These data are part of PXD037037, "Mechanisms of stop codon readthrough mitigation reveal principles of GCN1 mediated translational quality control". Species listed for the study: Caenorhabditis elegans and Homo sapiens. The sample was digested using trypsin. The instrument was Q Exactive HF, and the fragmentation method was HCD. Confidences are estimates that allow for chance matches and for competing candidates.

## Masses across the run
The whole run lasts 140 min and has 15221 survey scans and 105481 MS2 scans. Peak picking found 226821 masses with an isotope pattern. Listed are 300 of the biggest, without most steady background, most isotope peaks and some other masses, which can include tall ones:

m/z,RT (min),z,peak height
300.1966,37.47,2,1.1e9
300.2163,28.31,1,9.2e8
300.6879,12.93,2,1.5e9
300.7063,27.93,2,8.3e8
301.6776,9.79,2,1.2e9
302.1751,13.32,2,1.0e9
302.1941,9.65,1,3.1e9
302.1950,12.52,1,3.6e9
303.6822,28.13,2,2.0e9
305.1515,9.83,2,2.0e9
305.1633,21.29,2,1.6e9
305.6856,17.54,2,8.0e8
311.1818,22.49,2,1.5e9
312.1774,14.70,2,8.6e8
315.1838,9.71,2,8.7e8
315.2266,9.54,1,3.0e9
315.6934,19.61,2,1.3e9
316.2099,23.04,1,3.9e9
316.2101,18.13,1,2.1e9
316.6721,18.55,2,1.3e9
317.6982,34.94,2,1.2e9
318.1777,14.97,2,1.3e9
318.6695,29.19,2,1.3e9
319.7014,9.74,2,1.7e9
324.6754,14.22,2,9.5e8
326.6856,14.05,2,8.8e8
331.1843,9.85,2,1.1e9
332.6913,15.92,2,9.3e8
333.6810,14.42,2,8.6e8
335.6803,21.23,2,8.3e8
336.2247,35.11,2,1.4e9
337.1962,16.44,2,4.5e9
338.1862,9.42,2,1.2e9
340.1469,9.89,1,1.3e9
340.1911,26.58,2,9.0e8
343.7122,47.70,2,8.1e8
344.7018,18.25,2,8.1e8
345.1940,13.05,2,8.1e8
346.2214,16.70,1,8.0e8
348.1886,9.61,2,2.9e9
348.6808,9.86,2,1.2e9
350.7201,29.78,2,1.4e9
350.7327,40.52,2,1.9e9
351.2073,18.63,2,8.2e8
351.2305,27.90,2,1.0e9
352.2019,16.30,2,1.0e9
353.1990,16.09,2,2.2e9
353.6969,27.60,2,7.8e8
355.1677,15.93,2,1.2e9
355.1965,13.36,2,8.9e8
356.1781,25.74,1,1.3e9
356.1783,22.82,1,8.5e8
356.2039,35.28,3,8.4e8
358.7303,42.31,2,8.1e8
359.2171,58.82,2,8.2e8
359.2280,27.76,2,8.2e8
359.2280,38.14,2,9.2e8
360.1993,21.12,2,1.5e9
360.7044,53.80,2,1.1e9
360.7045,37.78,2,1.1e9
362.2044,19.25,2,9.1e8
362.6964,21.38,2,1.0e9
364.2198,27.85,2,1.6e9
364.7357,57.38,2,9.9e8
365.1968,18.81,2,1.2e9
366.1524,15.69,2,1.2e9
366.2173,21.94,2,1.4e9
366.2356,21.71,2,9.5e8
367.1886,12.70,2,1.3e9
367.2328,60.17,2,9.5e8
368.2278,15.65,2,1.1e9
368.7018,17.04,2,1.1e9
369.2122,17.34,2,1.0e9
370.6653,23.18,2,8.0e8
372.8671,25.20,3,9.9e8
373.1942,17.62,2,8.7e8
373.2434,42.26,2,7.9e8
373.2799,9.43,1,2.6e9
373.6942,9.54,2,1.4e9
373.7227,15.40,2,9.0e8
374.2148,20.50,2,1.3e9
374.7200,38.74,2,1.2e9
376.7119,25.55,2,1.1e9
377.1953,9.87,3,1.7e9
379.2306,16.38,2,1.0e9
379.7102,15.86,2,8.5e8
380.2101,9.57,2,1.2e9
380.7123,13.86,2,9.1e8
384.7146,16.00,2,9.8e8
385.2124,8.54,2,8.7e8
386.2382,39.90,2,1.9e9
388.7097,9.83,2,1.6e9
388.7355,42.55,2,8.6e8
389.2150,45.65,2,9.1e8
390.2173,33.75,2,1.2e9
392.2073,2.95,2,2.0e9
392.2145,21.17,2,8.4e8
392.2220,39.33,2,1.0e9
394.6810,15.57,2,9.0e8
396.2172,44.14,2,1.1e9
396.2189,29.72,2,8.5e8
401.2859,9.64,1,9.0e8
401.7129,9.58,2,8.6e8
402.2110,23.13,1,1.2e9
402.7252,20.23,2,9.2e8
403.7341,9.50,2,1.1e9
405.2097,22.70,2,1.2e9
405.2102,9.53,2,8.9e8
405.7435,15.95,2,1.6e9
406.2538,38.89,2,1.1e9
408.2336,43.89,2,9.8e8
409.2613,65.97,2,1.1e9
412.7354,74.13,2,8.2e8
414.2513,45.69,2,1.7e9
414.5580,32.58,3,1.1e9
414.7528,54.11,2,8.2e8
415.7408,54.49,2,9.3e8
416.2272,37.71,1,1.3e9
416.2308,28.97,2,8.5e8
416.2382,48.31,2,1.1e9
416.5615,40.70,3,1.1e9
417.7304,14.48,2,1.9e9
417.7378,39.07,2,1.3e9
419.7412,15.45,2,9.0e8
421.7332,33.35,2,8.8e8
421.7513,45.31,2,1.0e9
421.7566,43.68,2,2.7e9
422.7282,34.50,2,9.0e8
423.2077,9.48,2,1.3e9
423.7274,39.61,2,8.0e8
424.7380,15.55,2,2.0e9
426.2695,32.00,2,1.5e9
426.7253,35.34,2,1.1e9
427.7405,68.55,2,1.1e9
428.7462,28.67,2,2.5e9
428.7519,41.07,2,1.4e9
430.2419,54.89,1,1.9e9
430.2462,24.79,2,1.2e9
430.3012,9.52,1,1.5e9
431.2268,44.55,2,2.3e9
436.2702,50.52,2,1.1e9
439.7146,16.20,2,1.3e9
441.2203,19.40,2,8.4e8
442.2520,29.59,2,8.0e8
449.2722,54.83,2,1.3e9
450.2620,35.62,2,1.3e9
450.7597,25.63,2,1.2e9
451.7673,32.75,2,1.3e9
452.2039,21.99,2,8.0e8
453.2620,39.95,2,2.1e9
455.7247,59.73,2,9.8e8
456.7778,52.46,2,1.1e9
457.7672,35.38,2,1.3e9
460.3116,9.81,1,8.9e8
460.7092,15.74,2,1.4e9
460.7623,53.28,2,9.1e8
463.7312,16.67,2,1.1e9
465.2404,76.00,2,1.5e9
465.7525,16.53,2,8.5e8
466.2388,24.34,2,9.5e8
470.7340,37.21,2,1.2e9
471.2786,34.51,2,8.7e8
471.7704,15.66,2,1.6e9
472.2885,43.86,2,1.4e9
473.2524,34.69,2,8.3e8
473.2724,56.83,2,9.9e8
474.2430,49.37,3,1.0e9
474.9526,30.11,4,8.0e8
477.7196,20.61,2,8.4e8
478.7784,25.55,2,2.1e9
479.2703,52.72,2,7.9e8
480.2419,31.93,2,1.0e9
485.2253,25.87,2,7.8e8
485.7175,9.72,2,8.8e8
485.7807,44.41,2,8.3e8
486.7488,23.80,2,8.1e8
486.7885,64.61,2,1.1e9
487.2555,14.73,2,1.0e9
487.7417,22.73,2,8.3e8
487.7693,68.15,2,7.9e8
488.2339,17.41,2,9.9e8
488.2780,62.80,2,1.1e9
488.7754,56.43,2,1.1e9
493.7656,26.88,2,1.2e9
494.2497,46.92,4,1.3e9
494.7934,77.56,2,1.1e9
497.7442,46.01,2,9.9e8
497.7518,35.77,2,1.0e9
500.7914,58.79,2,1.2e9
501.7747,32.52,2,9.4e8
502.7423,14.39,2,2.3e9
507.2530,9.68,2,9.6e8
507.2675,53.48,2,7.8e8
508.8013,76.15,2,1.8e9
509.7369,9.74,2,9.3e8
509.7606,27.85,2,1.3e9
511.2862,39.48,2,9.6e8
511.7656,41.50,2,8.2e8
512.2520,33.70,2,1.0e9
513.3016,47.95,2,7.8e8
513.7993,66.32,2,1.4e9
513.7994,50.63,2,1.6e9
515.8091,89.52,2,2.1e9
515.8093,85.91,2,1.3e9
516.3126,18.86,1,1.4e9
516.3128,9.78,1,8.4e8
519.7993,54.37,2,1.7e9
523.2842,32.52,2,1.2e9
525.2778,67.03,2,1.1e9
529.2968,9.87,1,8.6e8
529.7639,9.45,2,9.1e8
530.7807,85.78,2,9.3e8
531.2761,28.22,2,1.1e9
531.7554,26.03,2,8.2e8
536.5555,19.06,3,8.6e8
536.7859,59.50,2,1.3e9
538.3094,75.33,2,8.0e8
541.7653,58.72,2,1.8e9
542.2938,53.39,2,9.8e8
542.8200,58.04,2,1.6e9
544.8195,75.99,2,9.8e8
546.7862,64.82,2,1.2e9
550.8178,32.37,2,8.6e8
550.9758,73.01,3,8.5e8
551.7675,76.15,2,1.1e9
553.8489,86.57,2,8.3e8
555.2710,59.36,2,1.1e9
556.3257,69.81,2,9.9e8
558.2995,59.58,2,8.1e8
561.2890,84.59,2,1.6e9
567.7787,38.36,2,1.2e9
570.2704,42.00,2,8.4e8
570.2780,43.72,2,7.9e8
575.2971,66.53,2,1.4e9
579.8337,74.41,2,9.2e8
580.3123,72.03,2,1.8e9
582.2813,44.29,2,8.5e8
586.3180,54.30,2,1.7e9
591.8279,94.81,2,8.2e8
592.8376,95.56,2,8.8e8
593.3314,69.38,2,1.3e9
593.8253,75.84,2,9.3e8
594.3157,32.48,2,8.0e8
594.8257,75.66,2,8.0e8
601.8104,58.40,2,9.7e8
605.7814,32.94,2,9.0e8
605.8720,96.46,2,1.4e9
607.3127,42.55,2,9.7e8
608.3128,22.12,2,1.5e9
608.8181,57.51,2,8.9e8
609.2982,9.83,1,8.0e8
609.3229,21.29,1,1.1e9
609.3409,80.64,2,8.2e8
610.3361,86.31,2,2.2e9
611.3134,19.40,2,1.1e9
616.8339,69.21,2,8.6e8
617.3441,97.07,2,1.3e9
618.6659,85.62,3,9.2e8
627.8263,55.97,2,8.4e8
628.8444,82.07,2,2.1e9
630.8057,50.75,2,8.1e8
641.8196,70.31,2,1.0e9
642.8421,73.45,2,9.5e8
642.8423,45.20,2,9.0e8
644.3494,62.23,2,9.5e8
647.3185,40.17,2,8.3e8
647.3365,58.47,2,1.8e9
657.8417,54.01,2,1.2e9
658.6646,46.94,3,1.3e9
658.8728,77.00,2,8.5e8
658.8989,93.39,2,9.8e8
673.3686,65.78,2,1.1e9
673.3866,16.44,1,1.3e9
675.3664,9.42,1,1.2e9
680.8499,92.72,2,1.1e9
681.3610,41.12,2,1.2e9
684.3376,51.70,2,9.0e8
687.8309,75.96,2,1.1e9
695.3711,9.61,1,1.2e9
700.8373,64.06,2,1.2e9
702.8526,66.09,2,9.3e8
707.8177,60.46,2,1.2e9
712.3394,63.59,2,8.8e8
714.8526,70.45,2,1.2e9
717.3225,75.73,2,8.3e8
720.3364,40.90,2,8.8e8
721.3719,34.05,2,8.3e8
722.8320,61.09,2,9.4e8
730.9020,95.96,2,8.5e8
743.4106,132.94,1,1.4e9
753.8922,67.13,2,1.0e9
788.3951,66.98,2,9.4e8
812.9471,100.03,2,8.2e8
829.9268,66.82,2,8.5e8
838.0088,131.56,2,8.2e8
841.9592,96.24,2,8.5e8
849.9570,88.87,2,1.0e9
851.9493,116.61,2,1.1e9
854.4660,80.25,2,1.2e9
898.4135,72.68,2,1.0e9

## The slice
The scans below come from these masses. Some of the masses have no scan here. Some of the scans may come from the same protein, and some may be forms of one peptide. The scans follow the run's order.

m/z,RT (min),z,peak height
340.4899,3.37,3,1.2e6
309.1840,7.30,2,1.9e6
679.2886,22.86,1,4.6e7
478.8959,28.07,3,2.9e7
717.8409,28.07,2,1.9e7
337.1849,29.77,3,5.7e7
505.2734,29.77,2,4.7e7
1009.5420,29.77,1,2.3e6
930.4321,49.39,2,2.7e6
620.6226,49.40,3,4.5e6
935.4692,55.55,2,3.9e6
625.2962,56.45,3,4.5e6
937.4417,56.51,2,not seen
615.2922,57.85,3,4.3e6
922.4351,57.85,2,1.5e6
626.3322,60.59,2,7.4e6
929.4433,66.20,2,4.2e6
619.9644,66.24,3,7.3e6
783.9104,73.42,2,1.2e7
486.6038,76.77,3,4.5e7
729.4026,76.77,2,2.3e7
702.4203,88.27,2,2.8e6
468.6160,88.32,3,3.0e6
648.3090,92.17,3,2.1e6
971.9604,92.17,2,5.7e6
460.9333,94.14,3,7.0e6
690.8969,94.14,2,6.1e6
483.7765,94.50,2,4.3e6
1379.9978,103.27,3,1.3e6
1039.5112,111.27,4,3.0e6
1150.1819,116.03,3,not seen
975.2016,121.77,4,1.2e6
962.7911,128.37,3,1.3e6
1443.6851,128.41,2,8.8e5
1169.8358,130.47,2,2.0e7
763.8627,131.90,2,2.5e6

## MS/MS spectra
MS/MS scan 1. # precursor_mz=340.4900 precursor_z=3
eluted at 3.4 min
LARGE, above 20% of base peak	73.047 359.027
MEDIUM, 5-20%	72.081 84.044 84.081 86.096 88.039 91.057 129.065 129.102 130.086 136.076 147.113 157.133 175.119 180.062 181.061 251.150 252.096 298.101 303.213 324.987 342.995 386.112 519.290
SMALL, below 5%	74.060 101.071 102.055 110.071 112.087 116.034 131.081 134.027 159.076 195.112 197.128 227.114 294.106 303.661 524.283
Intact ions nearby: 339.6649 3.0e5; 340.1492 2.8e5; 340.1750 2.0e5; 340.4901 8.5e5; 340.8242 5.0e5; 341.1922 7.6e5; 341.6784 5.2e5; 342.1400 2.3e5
Fragment assignments: {"147.113": "y1", "74.060": "y1 2+", "303.213": "y2", "519.290": "y4", "129.102": "y1-H2O", "130.086": "y1-NH3", "386.112": "b3-H2O", "101.071": "a1", "84.044": "immonium E-H2O", "84.081": "immonium K-NH3", "88.039": "immonium D", "102.055": "immonium E", "112.087": "immonium R-NH3"}
Putative peptide: QC(cam)DPSERK (prob. 0.90)

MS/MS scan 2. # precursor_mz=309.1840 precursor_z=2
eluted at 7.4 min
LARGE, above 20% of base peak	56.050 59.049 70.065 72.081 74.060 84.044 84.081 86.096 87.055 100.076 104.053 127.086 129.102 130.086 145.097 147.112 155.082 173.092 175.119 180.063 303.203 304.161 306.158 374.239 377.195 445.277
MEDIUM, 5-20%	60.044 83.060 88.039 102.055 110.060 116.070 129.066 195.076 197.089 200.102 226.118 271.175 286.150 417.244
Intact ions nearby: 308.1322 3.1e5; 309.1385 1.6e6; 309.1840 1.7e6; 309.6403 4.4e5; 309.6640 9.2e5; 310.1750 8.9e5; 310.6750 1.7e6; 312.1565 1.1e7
Fragment assignments: {"147.112": "y1", "303.203": "y3", "374.239": "y4", "445.277": "y5", "173.092": "b2", "129.102": "y1-H2O", "130.086": "y1-NH3", "155.082": "b2-H2O", "226.118": "b3-H2O", "145.097": "a2", "200.102": "internal-AAG", "72.081": "immonium V", "74.060": "immonium T", "84.081": "immonium K-NH3"}
Putative peptide: ATAAGVK (prob. 0.95)

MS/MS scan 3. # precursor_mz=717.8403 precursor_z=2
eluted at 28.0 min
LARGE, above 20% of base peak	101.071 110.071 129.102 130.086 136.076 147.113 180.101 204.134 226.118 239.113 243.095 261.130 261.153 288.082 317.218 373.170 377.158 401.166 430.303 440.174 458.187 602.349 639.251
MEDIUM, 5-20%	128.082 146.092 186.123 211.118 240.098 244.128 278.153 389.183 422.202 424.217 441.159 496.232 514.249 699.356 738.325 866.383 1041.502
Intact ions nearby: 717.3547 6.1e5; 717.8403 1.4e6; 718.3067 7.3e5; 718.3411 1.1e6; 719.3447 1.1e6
Fragment assignments: {"147.113": "y1", "261.153": "y2", "424.217": "y3", "1041.502": "y8", "129.102": "y1-H2O", "130.086": "y1-NH3", "244.128": "y2-NH3", "239.113": "b2-H2O", "240.098": "b2-NH3", "377.158": "b3-NH3", "639.251": "b5-NH3", "738.325": "b6-NH3", "866.383": "b7-NH3", "101.071": "a1", "110.071": "immonium H", "136.076": "immonium Y"}
Putative peptide: QQHFDVQQYNK (prob. 0.90)

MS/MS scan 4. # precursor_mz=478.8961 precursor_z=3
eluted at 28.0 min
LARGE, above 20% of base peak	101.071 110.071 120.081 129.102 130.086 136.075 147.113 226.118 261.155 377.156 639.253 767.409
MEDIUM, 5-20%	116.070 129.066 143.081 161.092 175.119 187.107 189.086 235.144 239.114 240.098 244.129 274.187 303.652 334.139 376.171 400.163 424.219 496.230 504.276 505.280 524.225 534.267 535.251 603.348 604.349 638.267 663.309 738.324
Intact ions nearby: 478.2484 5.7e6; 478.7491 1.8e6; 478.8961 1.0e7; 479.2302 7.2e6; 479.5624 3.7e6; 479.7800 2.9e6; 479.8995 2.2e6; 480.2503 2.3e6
Same neutral mass as scan 3, in a different charge state and at about the same time. Recurring here: that scan's y1, y2 and y3.
Fragment assignments: {"147.113": "y1", "261.155": "y2", "424.219": "y3", "129.102": "y1-H2O", "130.086": "y1-NH3", "244.129": "y2-NH3", "534.267": "y4-H2O", "535.251": "y4-NH3", "663.309": "y5-NH3", "239.114": "b2-H2O", "240.098": "b2-NH3", "376.171": "b3-H2O", "377.156": "b3-NH3", "524.225": "b4-NH3", "638.267": "b5-H2O", "639.253": "b5-NH3", "738.324": "b6-NH3", "101.071": "a1", "400.163": "internal-HFD", "110.071": "immonium H", "120.081": "immonium F", "136.075": "immonium Y"}
Putative peptide: QQHFDVQQYNK (prob. 0.90)

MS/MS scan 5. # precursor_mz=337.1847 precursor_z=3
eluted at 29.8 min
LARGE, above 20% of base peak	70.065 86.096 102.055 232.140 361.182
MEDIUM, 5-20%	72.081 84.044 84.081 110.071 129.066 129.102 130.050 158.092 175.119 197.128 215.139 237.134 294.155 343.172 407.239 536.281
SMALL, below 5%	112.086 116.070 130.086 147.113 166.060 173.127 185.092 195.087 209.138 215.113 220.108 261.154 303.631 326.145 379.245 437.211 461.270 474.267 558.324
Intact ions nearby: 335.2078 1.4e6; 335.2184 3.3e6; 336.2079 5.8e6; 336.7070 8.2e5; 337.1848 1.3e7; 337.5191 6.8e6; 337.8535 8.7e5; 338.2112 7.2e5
Fragment assignments: {"175.119": "y1", "232.140": "y2", "361.182": "y3", "474.267": "y4", "237.134": "b2", "294.155": "b3", "407.239": "b4", "536.281": "b5", "158.092": "y1-NH3", "215.113": "y2-NH3", "343.172": "y3-H2O", "209.138": "a2", "379.245": "a4", "195.087": "internal-HG", "437.211": "internal-HGLE", "72.081": "immonium V", "84.044": "immonium E-H2O", "86.096": "immonium L/I", "102.055": "immonium E", "110.071": "immonium H", "112.086": "immonium R-NH3"}
Putative peptide: VHGLEIEGR (prob. 0.99)

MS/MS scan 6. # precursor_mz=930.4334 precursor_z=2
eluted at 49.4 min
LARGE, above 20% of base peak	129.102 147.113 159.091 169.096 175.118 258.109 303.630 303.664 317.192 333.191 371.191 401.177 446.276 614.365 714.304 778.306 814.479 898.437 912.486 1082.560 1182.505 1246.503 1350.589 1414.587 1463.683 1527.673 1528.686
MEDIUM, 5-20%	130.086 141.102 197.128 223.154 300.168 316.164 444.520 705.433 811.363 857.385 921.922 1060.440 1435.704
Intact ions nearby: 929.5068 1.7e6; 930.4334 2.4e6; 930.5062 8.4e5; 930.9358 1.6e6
Fragment assignments: {"147.113": "y1", "333.191": "y2", "446.276": "y3", "614.365": "y5", "1082.560": "y11", "401.177": "b3", "778.306": "b6", "1060.440": "b10", "1246.503": "b12", "1414.587": "b14", "1527.673": "b15", "857.385": "b16 2+", "129.102": "y1-H2O", "130.086": "y1-NH3", "316.164": "y2-NH3", "714.304": "b6-CH4SO", "811.363": "b7-CH4SO", "1182.505": "b12-CH4SO", "1350.589": "b14-CH4SO", "1463.683": "b15-CH4SO", "898.437": "precursor-CH4SO 2+", "921.922": "precursor-NH3 2+", "141.102": "internal-PA-CO", "169.096": "internal-PA", "258.109": "internal-AGE", "300.168": "internal-LW", "159.091": "immonium W", "1528.686": "b15 M+1"}
Putative peptide: REDM(ox)TEPGGAGEPALWK (prob. 0.90)

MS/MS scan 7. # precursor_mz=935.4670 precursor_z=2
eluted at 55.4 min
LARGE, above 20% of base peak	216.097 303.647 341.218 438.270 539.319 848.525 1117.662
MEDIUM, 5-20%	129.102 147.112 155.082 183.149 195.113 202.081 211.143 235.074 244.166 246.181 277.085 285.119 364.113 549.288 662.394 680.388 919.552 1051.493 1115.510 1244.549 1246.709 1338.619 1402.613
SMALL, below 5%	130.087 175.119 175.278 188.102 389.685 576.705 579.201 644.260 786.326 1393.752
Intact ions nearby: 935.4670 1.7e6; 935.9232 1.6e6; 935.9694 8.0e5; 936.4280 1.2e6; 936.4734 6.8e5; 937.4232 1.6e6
Fragment assignments: {"147.112": "y1", "244.166": "y2", "341.218": "y3", "438.270": "y4", "539.319": "y5", "848.525": "y8", "919.552": "y9", "1117.662": "y11", "1246.709": "y12", "1393.752": "y13", "216.097": "b2", "129.102": "y1-H2O", "130.087": "y1-NH3", "285.119": "b3-H2O", "786.326": "b8-CH4SO", "188.102": "a2", "183.149": "internal-PL-CO", "195.113": "internal-PP", "211.143": "internal-PL", "235.074": "internal-SM(ox)", "277.085": "internal-M(ox)E"}
Putative peptide: NTSSSM(ox)EPTAPLVTPPPK (prob. 0.99)

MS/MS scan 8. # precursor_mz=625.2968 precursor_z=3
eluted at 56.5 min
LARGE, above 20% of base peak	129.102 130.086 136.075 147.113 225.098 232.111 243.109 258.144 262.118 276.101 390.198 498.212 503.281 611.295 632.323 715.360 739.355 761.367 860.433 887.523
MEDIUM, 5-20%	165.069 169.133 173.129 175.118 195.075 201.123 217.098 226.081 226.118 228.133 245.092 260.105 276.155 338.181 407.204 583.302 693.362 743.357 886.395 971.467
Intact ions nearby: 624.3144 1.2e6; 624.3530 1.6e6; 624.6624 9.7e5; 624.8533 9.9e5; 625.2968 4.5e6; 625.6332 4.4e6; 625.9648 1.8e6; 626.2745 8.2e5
Fragment assignments: {"147.113": "y1", "276.155": "y2", "390.198": "y3", "503.281": "y4", "632.323": "y5", "761.367": "y6", "860.433": "y7", "225.098": "b2", "338.181": "b3", "498.212": "b4", "611.295": "b5", "739.355": "b6", "886.395": "b7", "129.102": "y1-H2O", "130.086": "y1-NH3", "258.144": "y2-H2O", "743.357": "y6-H2O", "971.467": "y8-NH3", "583.302": "a5", "173.129": "internal-SL-CO", "201.123": "internal-SL", "228.133": "internal-QV", "276.101": "internal-QM(ox)"}
Putative peptide: HSLC(cam)LQM(ox)QVEELNEK (prob. 0.99)

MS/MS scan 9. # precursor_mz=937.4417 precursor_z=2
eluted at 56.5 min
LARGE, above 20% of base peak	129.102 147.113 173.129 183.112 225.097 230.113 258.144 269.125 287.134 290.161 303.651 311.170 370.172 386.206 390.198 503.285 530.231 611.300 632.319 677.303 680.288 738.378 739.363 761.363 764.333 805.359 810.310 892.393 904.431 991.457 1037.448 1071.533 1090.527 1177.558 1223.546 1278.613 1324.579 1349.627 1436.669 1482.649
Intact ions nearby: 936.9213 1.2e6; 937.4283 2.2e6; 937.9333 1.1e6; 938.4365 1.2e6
Same neutral mass as scan 8, at another charge and at about the same time. Recurring here: that scan's b2, b5, b6, y1, y3, y4, y5 and y6.
Fragment assignments: {"147.113": "y1", "390.198": "y3", "503.285": "y4", "632.319": "y5", "761.363": "y6", "225.097": "b2", "611.300": "b5", "739.363": "b6", "129.102": "y1-H2O", "258.144": "y2-H2O", "1071.533": "y9-CH4SO", "677.303": "b11-H2O 2+"}
Putative peptide: HSLC(cam)LQM(ox)QVEELNEK (prob. 0.99)

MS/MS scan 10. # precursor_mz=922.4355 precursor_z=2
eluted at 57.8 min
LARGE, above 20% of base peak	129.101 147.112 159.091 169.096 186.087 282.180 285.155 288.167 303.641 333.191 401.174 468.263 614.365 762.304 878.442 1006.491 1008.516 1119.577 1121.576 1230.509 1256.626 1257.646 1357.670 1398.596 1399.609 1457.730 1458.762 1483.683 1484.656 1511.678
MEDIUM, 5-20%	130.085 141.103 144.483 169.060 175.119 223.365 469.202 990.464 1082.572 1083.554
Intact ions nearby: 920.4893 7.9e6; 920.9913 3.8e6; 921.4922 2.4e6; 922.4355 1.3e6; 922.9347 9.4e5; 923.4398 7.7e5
Relative to scan 6, the neutral mass is about 16.00 Da lighter. The peaks in common include that scan's b3, y1, y2, y5 and y11. Shifted by that mass: scan 6's b6 to 762.304, b12 to 1230.509, b14 to 1398.596, b15 to 1511.678.
Fragment assignments: {"147.112": "y1", "333.191": "y2", "614.365": "y5", "1082.572": "y11", "401.174": "b3", "762.304": "b6", "1230.509": "b12", "1398.596": "b14", "1511.678": "b15", "129.101": "y1-H2O", "130.085": "y1-NH3", "1483.683": "a15", "141.103": "internal-PA-CO", "169.096": "internal-PA", "186.087": "internal-GGA", "282.180": "internal-PAL", "468.263": "internal-PALW", "469.202": "internal-PGGAGE", "159.091": "immonium W", "1399.609": "b14 M+1"}
Putative peptide: REDMTEPGGAGEPALWK (prob. 0.90)

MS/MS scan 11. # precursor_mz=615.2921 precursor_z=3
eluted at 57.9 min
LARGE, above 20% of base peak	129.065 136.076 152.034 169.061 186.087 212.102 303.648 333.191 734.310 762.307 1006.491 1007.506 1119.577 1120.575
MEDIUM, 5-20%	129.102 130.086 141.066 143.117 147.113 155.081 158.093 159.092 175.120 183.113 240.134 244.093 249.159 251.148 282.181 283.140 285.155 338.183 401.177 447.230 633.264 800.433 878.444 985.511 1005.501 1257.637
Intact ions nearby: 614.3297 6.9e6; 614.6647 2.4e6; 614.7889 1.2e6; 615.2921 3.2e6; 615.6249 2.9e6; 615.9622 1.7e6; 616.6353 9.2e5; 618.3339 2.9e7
Same neutral mass as scan 10, in a different charge state and at about the same time. Recurring here: scan 10's b3, b6, y1 and y2.
Fragment assignments: {"147.113": "y1", "333.191": "y2", "800.433": "y7", "985.511": "y10", "401.177": "b3", "633.264": "b5", "762.307": "b6", "129.102": "y1-H2O", "130.086": "y1-NH3", "734.310": "a6", "186.087": "internal-GGA", "212.102": "internal-PGG", "282.181": "internal-PAL", "283.140": "internal-PGGA", "159.092": "immonium W"}
Putative peptide: REDMTEPGGAGEPALWK (prob. 0.90)

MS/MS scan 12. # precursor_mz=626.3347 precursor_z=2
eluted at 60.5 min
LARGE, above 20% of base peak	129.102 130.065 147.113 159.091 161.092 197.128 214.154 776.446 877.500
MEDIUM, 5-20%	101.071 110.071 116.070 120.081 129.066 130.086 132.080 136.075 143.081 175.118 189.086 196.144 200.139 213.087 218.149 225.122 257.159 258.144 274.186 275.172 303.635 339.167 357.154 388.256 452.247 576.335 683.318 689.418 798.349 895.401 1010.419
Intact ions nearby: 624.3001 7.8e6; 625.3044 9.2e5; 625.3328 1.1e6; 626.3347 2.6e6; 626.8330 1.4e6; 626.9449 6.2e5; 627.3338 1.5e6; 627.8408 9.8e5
Fragment assignments: {"147.113": "y1", "275.172": "y2", "388.256": "y3", "576.335": "y5", "689.418": "y6", "776.446": "y7", "877.500": "y8", "189.086": "b2", "129.102": "y1-H2O", "130.086": "y1-NH3", "257.159": "y2-H2O", "258.144": "y2-NH3", "357.154": "b3-H2O", "161.092": "a2", "101.071": "immonium Q", "159.091": "immonium W"}
Putative peptide: TSWTSLSTIQK (prob. 0.90)

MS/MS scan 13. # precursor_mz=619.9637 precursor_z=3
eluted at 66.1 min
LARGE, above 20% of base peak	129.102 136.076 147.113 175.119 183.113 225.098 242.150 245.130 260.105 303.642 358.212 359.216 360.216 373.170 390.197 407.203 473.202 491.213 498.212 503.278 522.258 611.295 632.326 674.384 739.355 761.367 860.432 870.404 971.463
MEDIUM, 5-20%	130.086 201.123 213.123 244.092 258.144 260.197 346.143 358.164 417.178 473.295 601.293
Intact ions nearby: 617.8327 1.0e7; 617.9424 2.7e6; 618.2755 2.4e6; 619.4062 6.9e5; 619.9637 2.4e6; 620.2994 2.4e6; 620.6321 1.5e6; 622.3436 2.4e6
Against scan 8, this peptide measures about 16.00 Da lighter. The peaks in common include that scan's b5, b6, y1, y3, y4, y5, y6 and y7. Shifted by that mass: scan 8's b7 to 870.404.
Fragment assignments: {"147.113": "y1", "390.197": "y3", "503.278": "y4", "632.326": "y5", "761.367": "y6", "860.432": "y7", "225.098": "b2", "498.212": "b4", "611.295": "b5", "739.355": "b6", "870.404": "b7", "129.102": "y1-H2O", "130.086": "y1-NH3", "258.144": "y2-H2O", "373.170": "y3-NH3", "971.463": "y8-NH3", "491.213": "b8-NH3 2+", "183.113": "internal-SL-H2O", "201.123": "internal-SL", "242.150": "internal-LQ", "244.092": "internal-NE", "260.105": "internal-QM"}
Putative peptide: HSLC(cam)LQMQVEELNEK (prob. 0.99)

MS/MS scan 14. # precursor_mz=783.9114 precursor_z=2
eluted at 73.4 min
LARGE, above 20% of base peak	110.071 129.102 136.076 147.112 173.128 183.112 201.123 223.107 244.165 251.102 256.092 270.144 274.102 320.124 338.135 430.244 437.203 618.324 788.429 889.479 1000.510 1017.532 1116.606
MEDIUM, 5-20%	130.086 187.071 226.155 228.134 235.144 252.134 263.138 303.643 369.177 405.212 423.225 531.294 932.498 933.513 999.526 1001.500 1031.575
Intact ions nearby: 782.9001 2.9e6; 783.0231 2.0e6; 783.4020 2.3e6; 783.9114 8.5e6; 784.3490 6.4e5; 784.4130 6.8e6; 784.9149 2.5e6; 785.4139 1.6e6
Fragment assignments: {"147.112": "y1", "244.165": "y2", "430.244": "y3", "531.294": "y4", "618.324": "y5", "788.429": "y7", "889.479": "y8", "1017.532": "y9", "1116.606": "y10", "201.123": "b2", "129.102": "y1-H2O", "130.086": "y1-NH3", "226.155": "y2-H2O", "999.526": "y9-H2O", "1000.510": "y9-NH3", "183.112": "b2-H2O", "270.144": "b3-H2O", "173.128": "a2", "223.107": "internal-SY-CO", "228.134": "internal-VQ", "235.144": "internal-YV-CO", "251.102": "internal-SY", "263.138": "internal-YV", "320.124": "internal-SSY-H2O", "338.135": "internal-SSY", "437.203": "internal-SSYV", "136.076": "immonium Y"}
Putative peptide: ISSYVQTGISTWPK (prob. 0.99)

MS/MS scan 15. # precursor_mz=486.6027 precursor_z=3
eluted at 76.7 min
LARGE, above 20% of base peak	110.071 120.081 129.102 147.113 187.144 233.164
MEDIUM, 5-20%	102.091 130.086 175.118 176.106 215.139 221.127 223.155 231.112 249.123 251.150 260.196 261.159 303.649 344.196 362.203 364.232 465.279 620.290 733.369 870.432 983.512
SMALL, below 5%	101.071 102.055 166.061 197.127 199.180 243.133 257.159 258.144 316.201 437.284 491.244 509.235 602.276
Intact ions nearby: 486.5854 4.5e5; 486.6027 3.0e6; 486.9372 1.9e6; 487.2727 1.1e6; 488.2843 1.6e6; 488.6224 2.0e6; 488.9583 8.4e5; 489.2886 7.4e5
Fragment assignments: {"147.113": "y1", "491.244": "y4", "620.290": "y5", "733.369": "y6", "870.432": "y7", "983.512": "y8", "261.159": "b2", "362.203": "b3", "129.102": "y1-H2O", "130.086": "y1-NH3", "257.159": "y2-H2O", "258.144": "y2-NH3", "602.276": "y5-H2O", "344.196": "b3-H2O", "233.164": "a2", "187.144": "internal-TI-CO", "197.127": "internal-TI-H2O", "215.139": "internal-TI", "221.127": "internal-FT-CO", "223.155": "internal-LH-CO", "231.112": "internal-FT-H2O", "243.133": "internal-LE", "249.123": "internal-FT", "251.150": "internal-LH", "364.232": "internal-ILH", "465.279": "internal-TILH", "509.235": "internal-HLEE", "101.071": "immonium Q", "102.055": "immonium E", "110.071": "immonium H", "120.081": "immonium F"}
Putative peptide: LFTILHLEESQK (prob. 0.99)

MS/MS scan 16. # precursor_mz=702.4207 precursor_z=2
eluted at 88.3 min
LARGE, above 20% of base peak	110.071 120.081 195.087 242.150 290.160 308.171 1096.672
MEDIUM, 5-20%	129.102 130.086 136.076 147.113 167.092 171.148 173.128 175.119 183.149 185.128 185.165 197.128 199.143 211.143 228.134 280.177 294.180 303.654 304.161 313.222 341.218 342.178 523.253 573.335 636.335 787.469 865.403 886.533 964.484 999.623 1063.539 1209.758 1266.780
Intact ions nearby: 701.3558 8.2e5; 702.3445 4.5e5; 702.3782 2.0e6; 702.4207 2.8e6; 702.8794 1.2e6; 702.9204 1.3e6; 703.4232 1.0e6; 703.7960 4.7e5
Fragment assignments: {"175.119": "y1", "573.335": "y5", "787.469": "y7", "886.533": "y8", "999.623": "y9", "1096.672": "y10", "1209.758": "y11", "1266.780": "y12", "195.087": "b2", "308.171": "b3", "342.178": "y3-NH3", "290.160": "b3-H2O", "167.092": "a2", "280.177": "a3", "183.149": "internal-LP-CO", "211.143": "internal-LP", "110.071": "immonium H"}
Putative peptide: HGLPLVTLTLPSR (prob. 0.99)

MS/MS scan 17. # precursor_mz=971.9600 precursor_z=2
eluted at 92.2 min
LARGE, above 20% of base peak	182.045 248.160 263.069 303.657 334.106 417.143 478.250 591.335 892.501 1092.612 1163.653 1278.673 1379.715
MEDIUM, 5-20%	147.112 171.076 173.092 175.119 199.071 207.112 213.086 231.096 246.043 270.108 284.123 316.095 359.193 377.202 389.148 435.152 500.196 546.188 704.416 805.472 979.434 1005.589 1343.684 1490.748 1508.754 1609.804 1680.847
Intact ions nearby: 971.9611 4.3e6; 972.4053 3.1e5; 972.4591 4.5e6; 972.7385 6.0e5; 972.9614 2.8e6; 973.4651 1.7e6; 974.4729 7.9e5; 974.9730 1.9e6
Fragment assignments: {"147.112": "y1", "248.160": "y2", "377.202": "y3", "478.250": "y4", "591.335": "y5", "704.416": "y6", "805.472": "y7", "892.501": "y8", "1005.589": "y9", "1092.612": "y10", "1163.653": "y11", "1278.673": "y12", "1379.715": "y13", "1508.754": "y14", "1609.804": "y15", "1680.847": "y16", "263.069": "b2", "334.106": "b3", "435.152": "b4", "359.193": "y3-H2O", "1490.748": "y14-H2O", "199.071": "b2-CH4SO", "270.108": "b3-CH4SO", "316.095": "b3-H2O", "417.143": "b4-H2O", "500.196": "b5-CH4SO", "546.188": "b5-H2O", "173.092": "internal-AT", "213.086": "internal-TE-H2O", "231.096": "internal-TE"}
Putative peptide: DM(ox)ATETDASLSTLLTETK (prob. 0.99)

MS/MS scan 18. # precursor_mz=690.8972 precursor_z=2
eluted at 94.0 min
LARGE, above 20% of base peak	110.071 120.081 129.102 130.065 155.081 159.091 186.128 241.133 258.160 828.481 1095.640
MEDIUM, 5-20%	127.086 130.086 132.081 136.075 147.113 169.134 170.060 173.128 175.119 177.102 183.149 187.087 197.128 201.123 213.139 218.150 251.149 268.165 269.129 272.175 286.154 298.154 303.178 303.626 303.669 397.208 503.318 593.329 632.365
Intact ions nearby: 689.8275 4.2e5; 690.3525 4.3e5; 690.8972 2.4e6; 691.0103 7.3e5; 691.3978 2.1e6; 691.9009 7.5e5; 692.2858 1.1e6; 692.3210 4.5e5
Fragment assignments: {"147.113": "y1", "218.150": "y2", "503.318": "y5", "632.365": "y6", "828.481": "y8", "1095.640": "y11", "286.154": "b2", "129.102": "y1-H2O", "130.086": "y1-NH3", "201.123": "y2-NH3", "258.160": "a2", "268.165": "internal-GPL", "397.208": "internal-PVEA", "159.091": "immonium W"}
Putative peptide: WVGPLPVEATLAK (prob. 0.99)

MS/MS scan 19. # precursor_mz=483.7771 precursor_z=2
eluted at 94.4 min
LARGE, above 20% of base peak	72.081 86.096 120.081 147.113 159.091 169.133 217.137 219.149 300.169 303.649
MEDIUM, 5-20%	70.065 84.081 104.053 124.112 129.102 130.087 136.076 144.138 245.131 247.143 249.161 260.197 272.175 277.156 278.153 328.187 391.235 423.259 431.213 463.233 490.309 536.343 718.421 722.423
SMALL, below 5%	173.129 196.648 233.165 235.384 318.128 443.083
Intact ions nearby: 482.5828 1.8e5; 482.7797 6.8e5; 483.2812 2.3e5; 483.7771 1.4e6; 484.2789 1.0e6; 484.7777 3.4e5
Fragment assignments: {"147.113": "y1", "260.197": "y2", "423.259": "y3", "536.343": "y4", "722.423": "y5", "245.131": "b2", "431.213": "b3", "129.102": "y1-H2O", "130.087": "y1-NH3", "217.137": "a2", "463.233": "internal-WLY", "84.081": "immonium K-NH3", "86.096": "immonium L/I", "104.053": "immonium M", "136.076": "immonium Y", "159.091": "immonium W"}
Putative peptide: LMWLYLK (prob. 0.99)

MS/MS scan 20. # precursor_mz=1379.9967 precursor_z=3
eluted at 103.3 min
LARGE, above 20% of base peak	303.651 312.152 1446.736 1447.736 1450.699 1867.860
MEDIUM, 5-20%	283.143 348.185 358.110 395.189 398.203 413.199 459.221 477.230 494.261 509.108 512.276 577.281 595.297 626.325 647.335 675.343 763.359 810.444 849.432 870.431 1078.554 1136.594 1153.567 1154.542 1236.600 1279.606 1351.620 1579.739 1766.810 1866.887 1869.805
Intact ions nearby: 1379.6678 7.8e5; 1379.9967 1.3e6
Fragment assignments: none made
Putative peptide: none found

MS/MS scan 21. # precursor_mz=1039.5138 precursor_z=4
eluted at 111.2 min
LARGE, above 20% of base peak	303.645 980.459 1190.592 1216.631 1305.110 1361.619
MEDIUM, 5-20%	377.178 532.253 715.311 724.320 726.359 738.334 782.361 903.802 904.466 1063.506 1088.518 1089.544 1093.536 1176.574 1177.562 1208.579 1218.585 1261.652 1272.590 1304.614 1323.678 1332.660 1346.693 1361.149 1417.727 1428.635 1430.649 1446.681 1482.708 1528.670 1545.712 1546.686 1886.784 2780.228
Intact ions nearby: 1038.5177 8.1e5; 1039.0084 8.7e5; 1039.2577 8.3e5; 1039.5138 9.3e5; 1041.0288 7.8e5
Fragment assignments: {"782.361": "y6", "980.459": "y8", "1093.536": "y9", "1190.592": "y10", "1261.652": "y11", "1332.660": "y12", "1545.712": "b13", "1218.585": "b21 2+", "1304.614": "b23 2+", "1361.149": "b24 2+", "1428.635": "b12-H2O", "715.311": "b12-NH3 2+", "1528.670": "b13-NH3", "1305.110": "b23 2+ M+1"}
Putative peptide: LVNEMTQHYENSVPEDLTVHVGDIVAAPLPTNGSWYR with an M+3 precursor (prob. 0.85)

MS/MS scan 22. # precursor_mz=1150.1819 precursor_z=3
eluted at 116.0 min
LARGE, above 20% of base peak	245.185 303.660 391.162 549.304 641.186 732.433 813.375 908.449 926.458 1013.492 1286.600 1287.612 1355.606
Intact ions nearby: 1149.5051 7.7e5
Fragment assignments: {"245.185": "y2", "813.375": "b8", "926.458": "b9", "1013.492": "b10", "1286.600": "b12", "908.449": "b9-H2O", "1287.612": "b12 M+1"}
Putative peptide: SSGEITHTLSC(cam)LSLSEAASM(ox)SGDDNLEDDYLL with an M+2 precursor (prob. 0.55)

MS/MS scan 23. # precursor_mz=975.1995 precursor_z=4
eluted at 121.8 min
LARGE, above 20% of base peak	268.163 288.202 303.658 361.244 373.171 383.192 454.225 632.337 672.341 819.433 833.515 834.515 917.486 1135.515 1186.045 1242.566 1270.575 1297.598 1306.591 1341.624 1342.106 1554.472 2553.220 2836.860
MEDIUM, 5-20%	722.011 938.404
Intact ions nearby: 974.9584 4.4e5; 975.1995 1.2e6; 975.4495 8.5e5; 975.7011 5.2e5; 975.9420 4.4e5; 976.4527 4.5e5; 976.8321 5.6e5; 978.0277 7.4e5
Fragment assignments: {"632.337": "y5", "917.486": "y7", "1270.575": "y21 2+", "1341.624": "y23 2+", "373.171": "b4", "938.404": "y15-H2O 2+", "1297.598": "y22-NH3 2+", "268.163": "internal-PVA", "383.192": "internal-DPVA", "454.225": "internal-PVAAD"}
Putative peptide: ASVDPVAADLEM(ox)AAGLTDIFQHDTYC(cam)GDVWNTNKR with an M+1 precursor (prob. 0.45); alternatively ASVDPVAADLEM(ox)AAGLTDIFQ(deam)HDTYC(cam)GDVWNTNKR (prob. 0.10)
A deamidated peptide is hard to tell from a heavier isotope of the unmodified one.

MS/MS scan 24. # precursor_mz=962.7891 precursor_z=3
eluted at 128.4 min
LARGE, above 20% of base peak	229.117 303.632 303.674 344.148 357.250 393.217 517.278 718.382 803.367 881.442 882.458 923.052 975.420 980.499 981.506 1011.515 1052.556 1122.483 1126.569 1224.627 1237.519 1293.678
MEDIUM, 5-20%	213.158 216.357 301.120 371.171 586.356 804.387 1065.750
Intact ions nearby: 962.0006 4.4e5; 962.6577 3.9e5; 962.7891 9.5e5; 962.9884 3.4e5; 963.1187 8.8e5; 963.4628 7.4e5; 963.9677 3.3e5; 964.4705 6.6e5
Fragment assignments: {"357.250": "y3", "517.278": "y4", "803.367": "y7", "975.420": "y9", "1122.483": "y10", "1237.519": "y11", "213.158": "b2", "1126.569": "b11", "881.442": "b9-NH3", "371.171": "internal-C(cam)PL"}
Putative peptide: VLGTLENGNLDLYFVDFGDNGDC(cam)PLK with an M+1 precursor (prob. 0.80); alternatively VLGTLEN(deam)GNLDLYFVDFGDNGDC(cam)PLK (prob. 0.10)
A deamidated peptide is hard to tell from a heavier isotope of the unmodified one.

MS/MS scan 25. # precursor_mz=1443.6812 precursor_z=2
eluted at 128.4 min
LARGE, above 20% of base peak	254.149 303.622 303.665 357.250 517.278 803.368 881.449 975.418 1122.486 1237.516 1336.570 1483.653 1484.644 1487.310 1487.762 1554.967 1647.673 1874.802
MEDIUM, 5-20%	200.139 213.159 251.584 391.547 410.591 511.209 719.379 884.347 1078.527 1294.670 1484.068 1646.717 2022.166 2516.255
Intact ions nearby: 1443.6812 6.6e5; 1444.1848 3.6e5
Fragment assignments: {"357.250": "y3", "517.278": "y4", "803.368": "y7", "975.418": "y9", "1122.486": "y10", "1237.516": "y11", "1336.570": "y12", "1483.653": "y13", "1646.717": "y14", "1874.802": "y16", "213.159": "b2", "881.449": "b9-NH3", "1484.644": "y13 M+1"}
Putative peptide: VLGTLENGNLDLYFVDFGDNGDC(cam)PLK with an M+1 precursor (prob. 0.45); alternatively VLGTLEN(deam)GNLDLYFVDFGDNGDC(cam)PLK (prob. 0.40); alternatively VLGTLENGN(deam)LDLYFVDFGDNGDC(cam)PLK (prob. 0.05)
A deamidated peptide is hard to tell from a heavier isotope of the unmodified one.

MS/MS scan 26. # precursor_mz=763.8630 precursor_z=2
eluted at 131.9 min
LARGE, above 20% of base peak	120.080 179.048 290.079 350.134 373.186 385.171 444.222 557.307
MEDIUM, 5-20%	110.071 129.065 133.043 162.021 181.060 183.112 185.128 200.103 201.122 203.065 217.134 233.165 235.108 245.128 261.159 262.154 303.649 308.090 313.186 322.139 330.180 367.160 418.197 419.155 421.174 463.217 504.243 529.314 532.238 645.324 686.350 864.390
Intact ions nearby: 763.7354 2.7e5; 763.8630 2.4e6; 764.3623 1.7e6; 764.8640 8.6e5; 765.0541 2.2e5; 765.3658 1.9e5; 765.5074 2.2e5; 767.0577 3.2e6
Fragment assignments: {"179.048": "y1", "308.090": "y2", "421.174": "y3", "864.390": "y7", "203.065": "b2", "350.134": "b3", "463.217": "b4", "290.079": "y2-H2O", "532.238": "b5-H2O", "645.324": "b6-H2O", "322.139": "a3", "183.112": "internal-LS-H2O", "185.128": "internal-AI", "200.103": "internal-QA", "201.122": "internal-LS", "217.134": "internal-PF-CO", "233.165": "internal-FL-CO", "245.128": "internal-PF", "261.159": "internal-FL", "313.186": "internal-QAI", "373.186": "internal-PFQ", "444.222": "internal-PFQA", "557.307": "internal-PFQAI", "686.350": "internal-PFQAIE", "120.080": "immonium F", "133.043": "immonium C(cam)"}
Putative peptide: SDFLSLPFQAIEC(cam) (prob. 0.99)

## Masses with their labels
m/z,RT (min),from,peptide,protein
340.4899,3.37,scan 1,QC(cam)DPSERK,MTARC1
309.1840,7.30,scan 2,ATAAGVK,PSMA6
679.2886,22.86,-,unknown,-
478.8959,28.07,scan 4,QQHFDVQQYNK,MCUB
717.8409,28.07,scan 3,QQHFDVQQYNK,MCUB
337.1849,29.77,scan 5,VHGLEIEGR,MTARC1
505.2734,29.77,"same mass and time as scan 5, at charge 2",VHGLEIEGR,MTARC1
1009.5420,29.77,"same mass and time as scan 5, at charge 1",VHGLEIEGR,MTARC1
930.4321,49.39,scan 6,REDM(ox)TEPGGAGEPALWK,TDRKH
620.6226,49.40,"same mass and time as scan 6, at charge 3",REDM(ox)TEPGGAGEPALWK,TDRKH
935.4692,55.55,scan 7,NTSSSM(ox)EPTAPLVTPPPK,TDRKH
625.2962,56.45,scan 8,HSLC(cam)LQM(ox)QVEELNEK,MCUB
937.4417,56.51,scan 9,HSLC(cam)LQM(ox)QVEELNEK,MCUB
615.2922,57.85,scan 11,REDMTEPGGAGEPALWK,TDRKH
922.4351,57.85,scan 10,REDMTEPGGAGEPALWK,TDRKH
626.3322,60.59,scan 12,TSWTSLSTIQK,TDRKH
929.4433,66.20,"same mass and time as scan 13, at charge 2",HSLC(cam)LQMQVEELNEK,MCUB
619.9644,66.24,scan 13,HSLC(cam)LQMQVEELNEK,MCUB
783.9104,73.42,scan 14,ISSYVQTGISTWPK,TDRKH
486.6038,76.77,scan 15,LFTILHLEESQK,MCUB
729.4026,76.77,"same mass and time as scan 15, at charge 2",LFTILHLEESQK,MCUB
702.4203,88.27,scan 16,HGLPLVTLTLPSR,MCUB
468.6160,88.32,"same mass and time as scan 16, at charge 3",HGLPLVTLTLPSR,MCUB
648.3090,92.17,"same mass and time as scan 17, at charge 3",DM(ox)ATETDASLSTLLTETK,TDRKH
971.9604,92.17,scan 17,DM(ox)ATETDASLSTLLTETK,TDRKH
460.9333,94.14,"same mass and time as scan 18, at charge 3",WVGPLPVEATLAK,PPWD1
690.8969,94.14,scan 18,WVGPLPVEATLAK,PPWD1
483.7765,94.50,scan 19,LMWLYLK,CCDC127
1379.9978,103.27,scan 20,unknown,-
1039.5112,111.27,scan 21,LVNEMTQHYENSVPEDLTVHVGDIVAAPLPTNGSWYR with an M+3 precursor,TDRKH
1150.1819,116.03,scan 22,SSGEITHTLSC(cam)LSLSEAASM(ox)SGDDNLEDDYLL with an M+2 precursor (uncertain),"TDRKH, if the peptide is right"
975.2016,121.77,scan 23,ASVDPVAADLEM(ox)AAGLTDIFQHDTYC(cam)GDVWNTNKR with an M+1 precursor (only a guess),"CCDC127, if the peptide is right"
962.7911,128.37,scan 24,VLGTLENGNLDLYFVDFGDNGDC(cam)PLK with an M+1 precursor (uncertain),TDRKH
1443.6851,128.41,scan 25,VLGTLENGNLDLYFVDFGDNGDC(cam)PLK with an M+1 precursor (uncertain),TDRKH
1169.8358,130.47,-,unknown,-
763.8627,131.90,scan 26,SDFLSLPFQAIEC(cam),TDRKH

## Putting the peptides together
- Scans 1 and 5: 2 peptides of Mitochondrial amidoxime-reducing component 1 (MTARC1, Q5VT66, Homo sapiens). These scans cover residues 151-159 and 299-306 of its 337 residues.
- Scans 3, 4, 8, 9, 13, 15 and 16: 4 peptides of Calcium uniporter regulatory subunit MCUb, mitochondrial (MCUB, Q9NWR8, Homo sapiens). These scans cover residues 66-78, 171-182, 294-304 and 321-335 of its 336 residues.
- Scans 6, 7, 10, 11, 12, 14, 17, 21, 24, 25 and 26: 8 peptides of Tudor and KH domain-containing protein (TDRKH, Q9Y2W6, Homo sapiens). These scans cover residues 6-16, 222-256, 336-372, 375-400, 407-419, 455-468 and 511-528 of its 561 residues. Scan 22 may belong here too.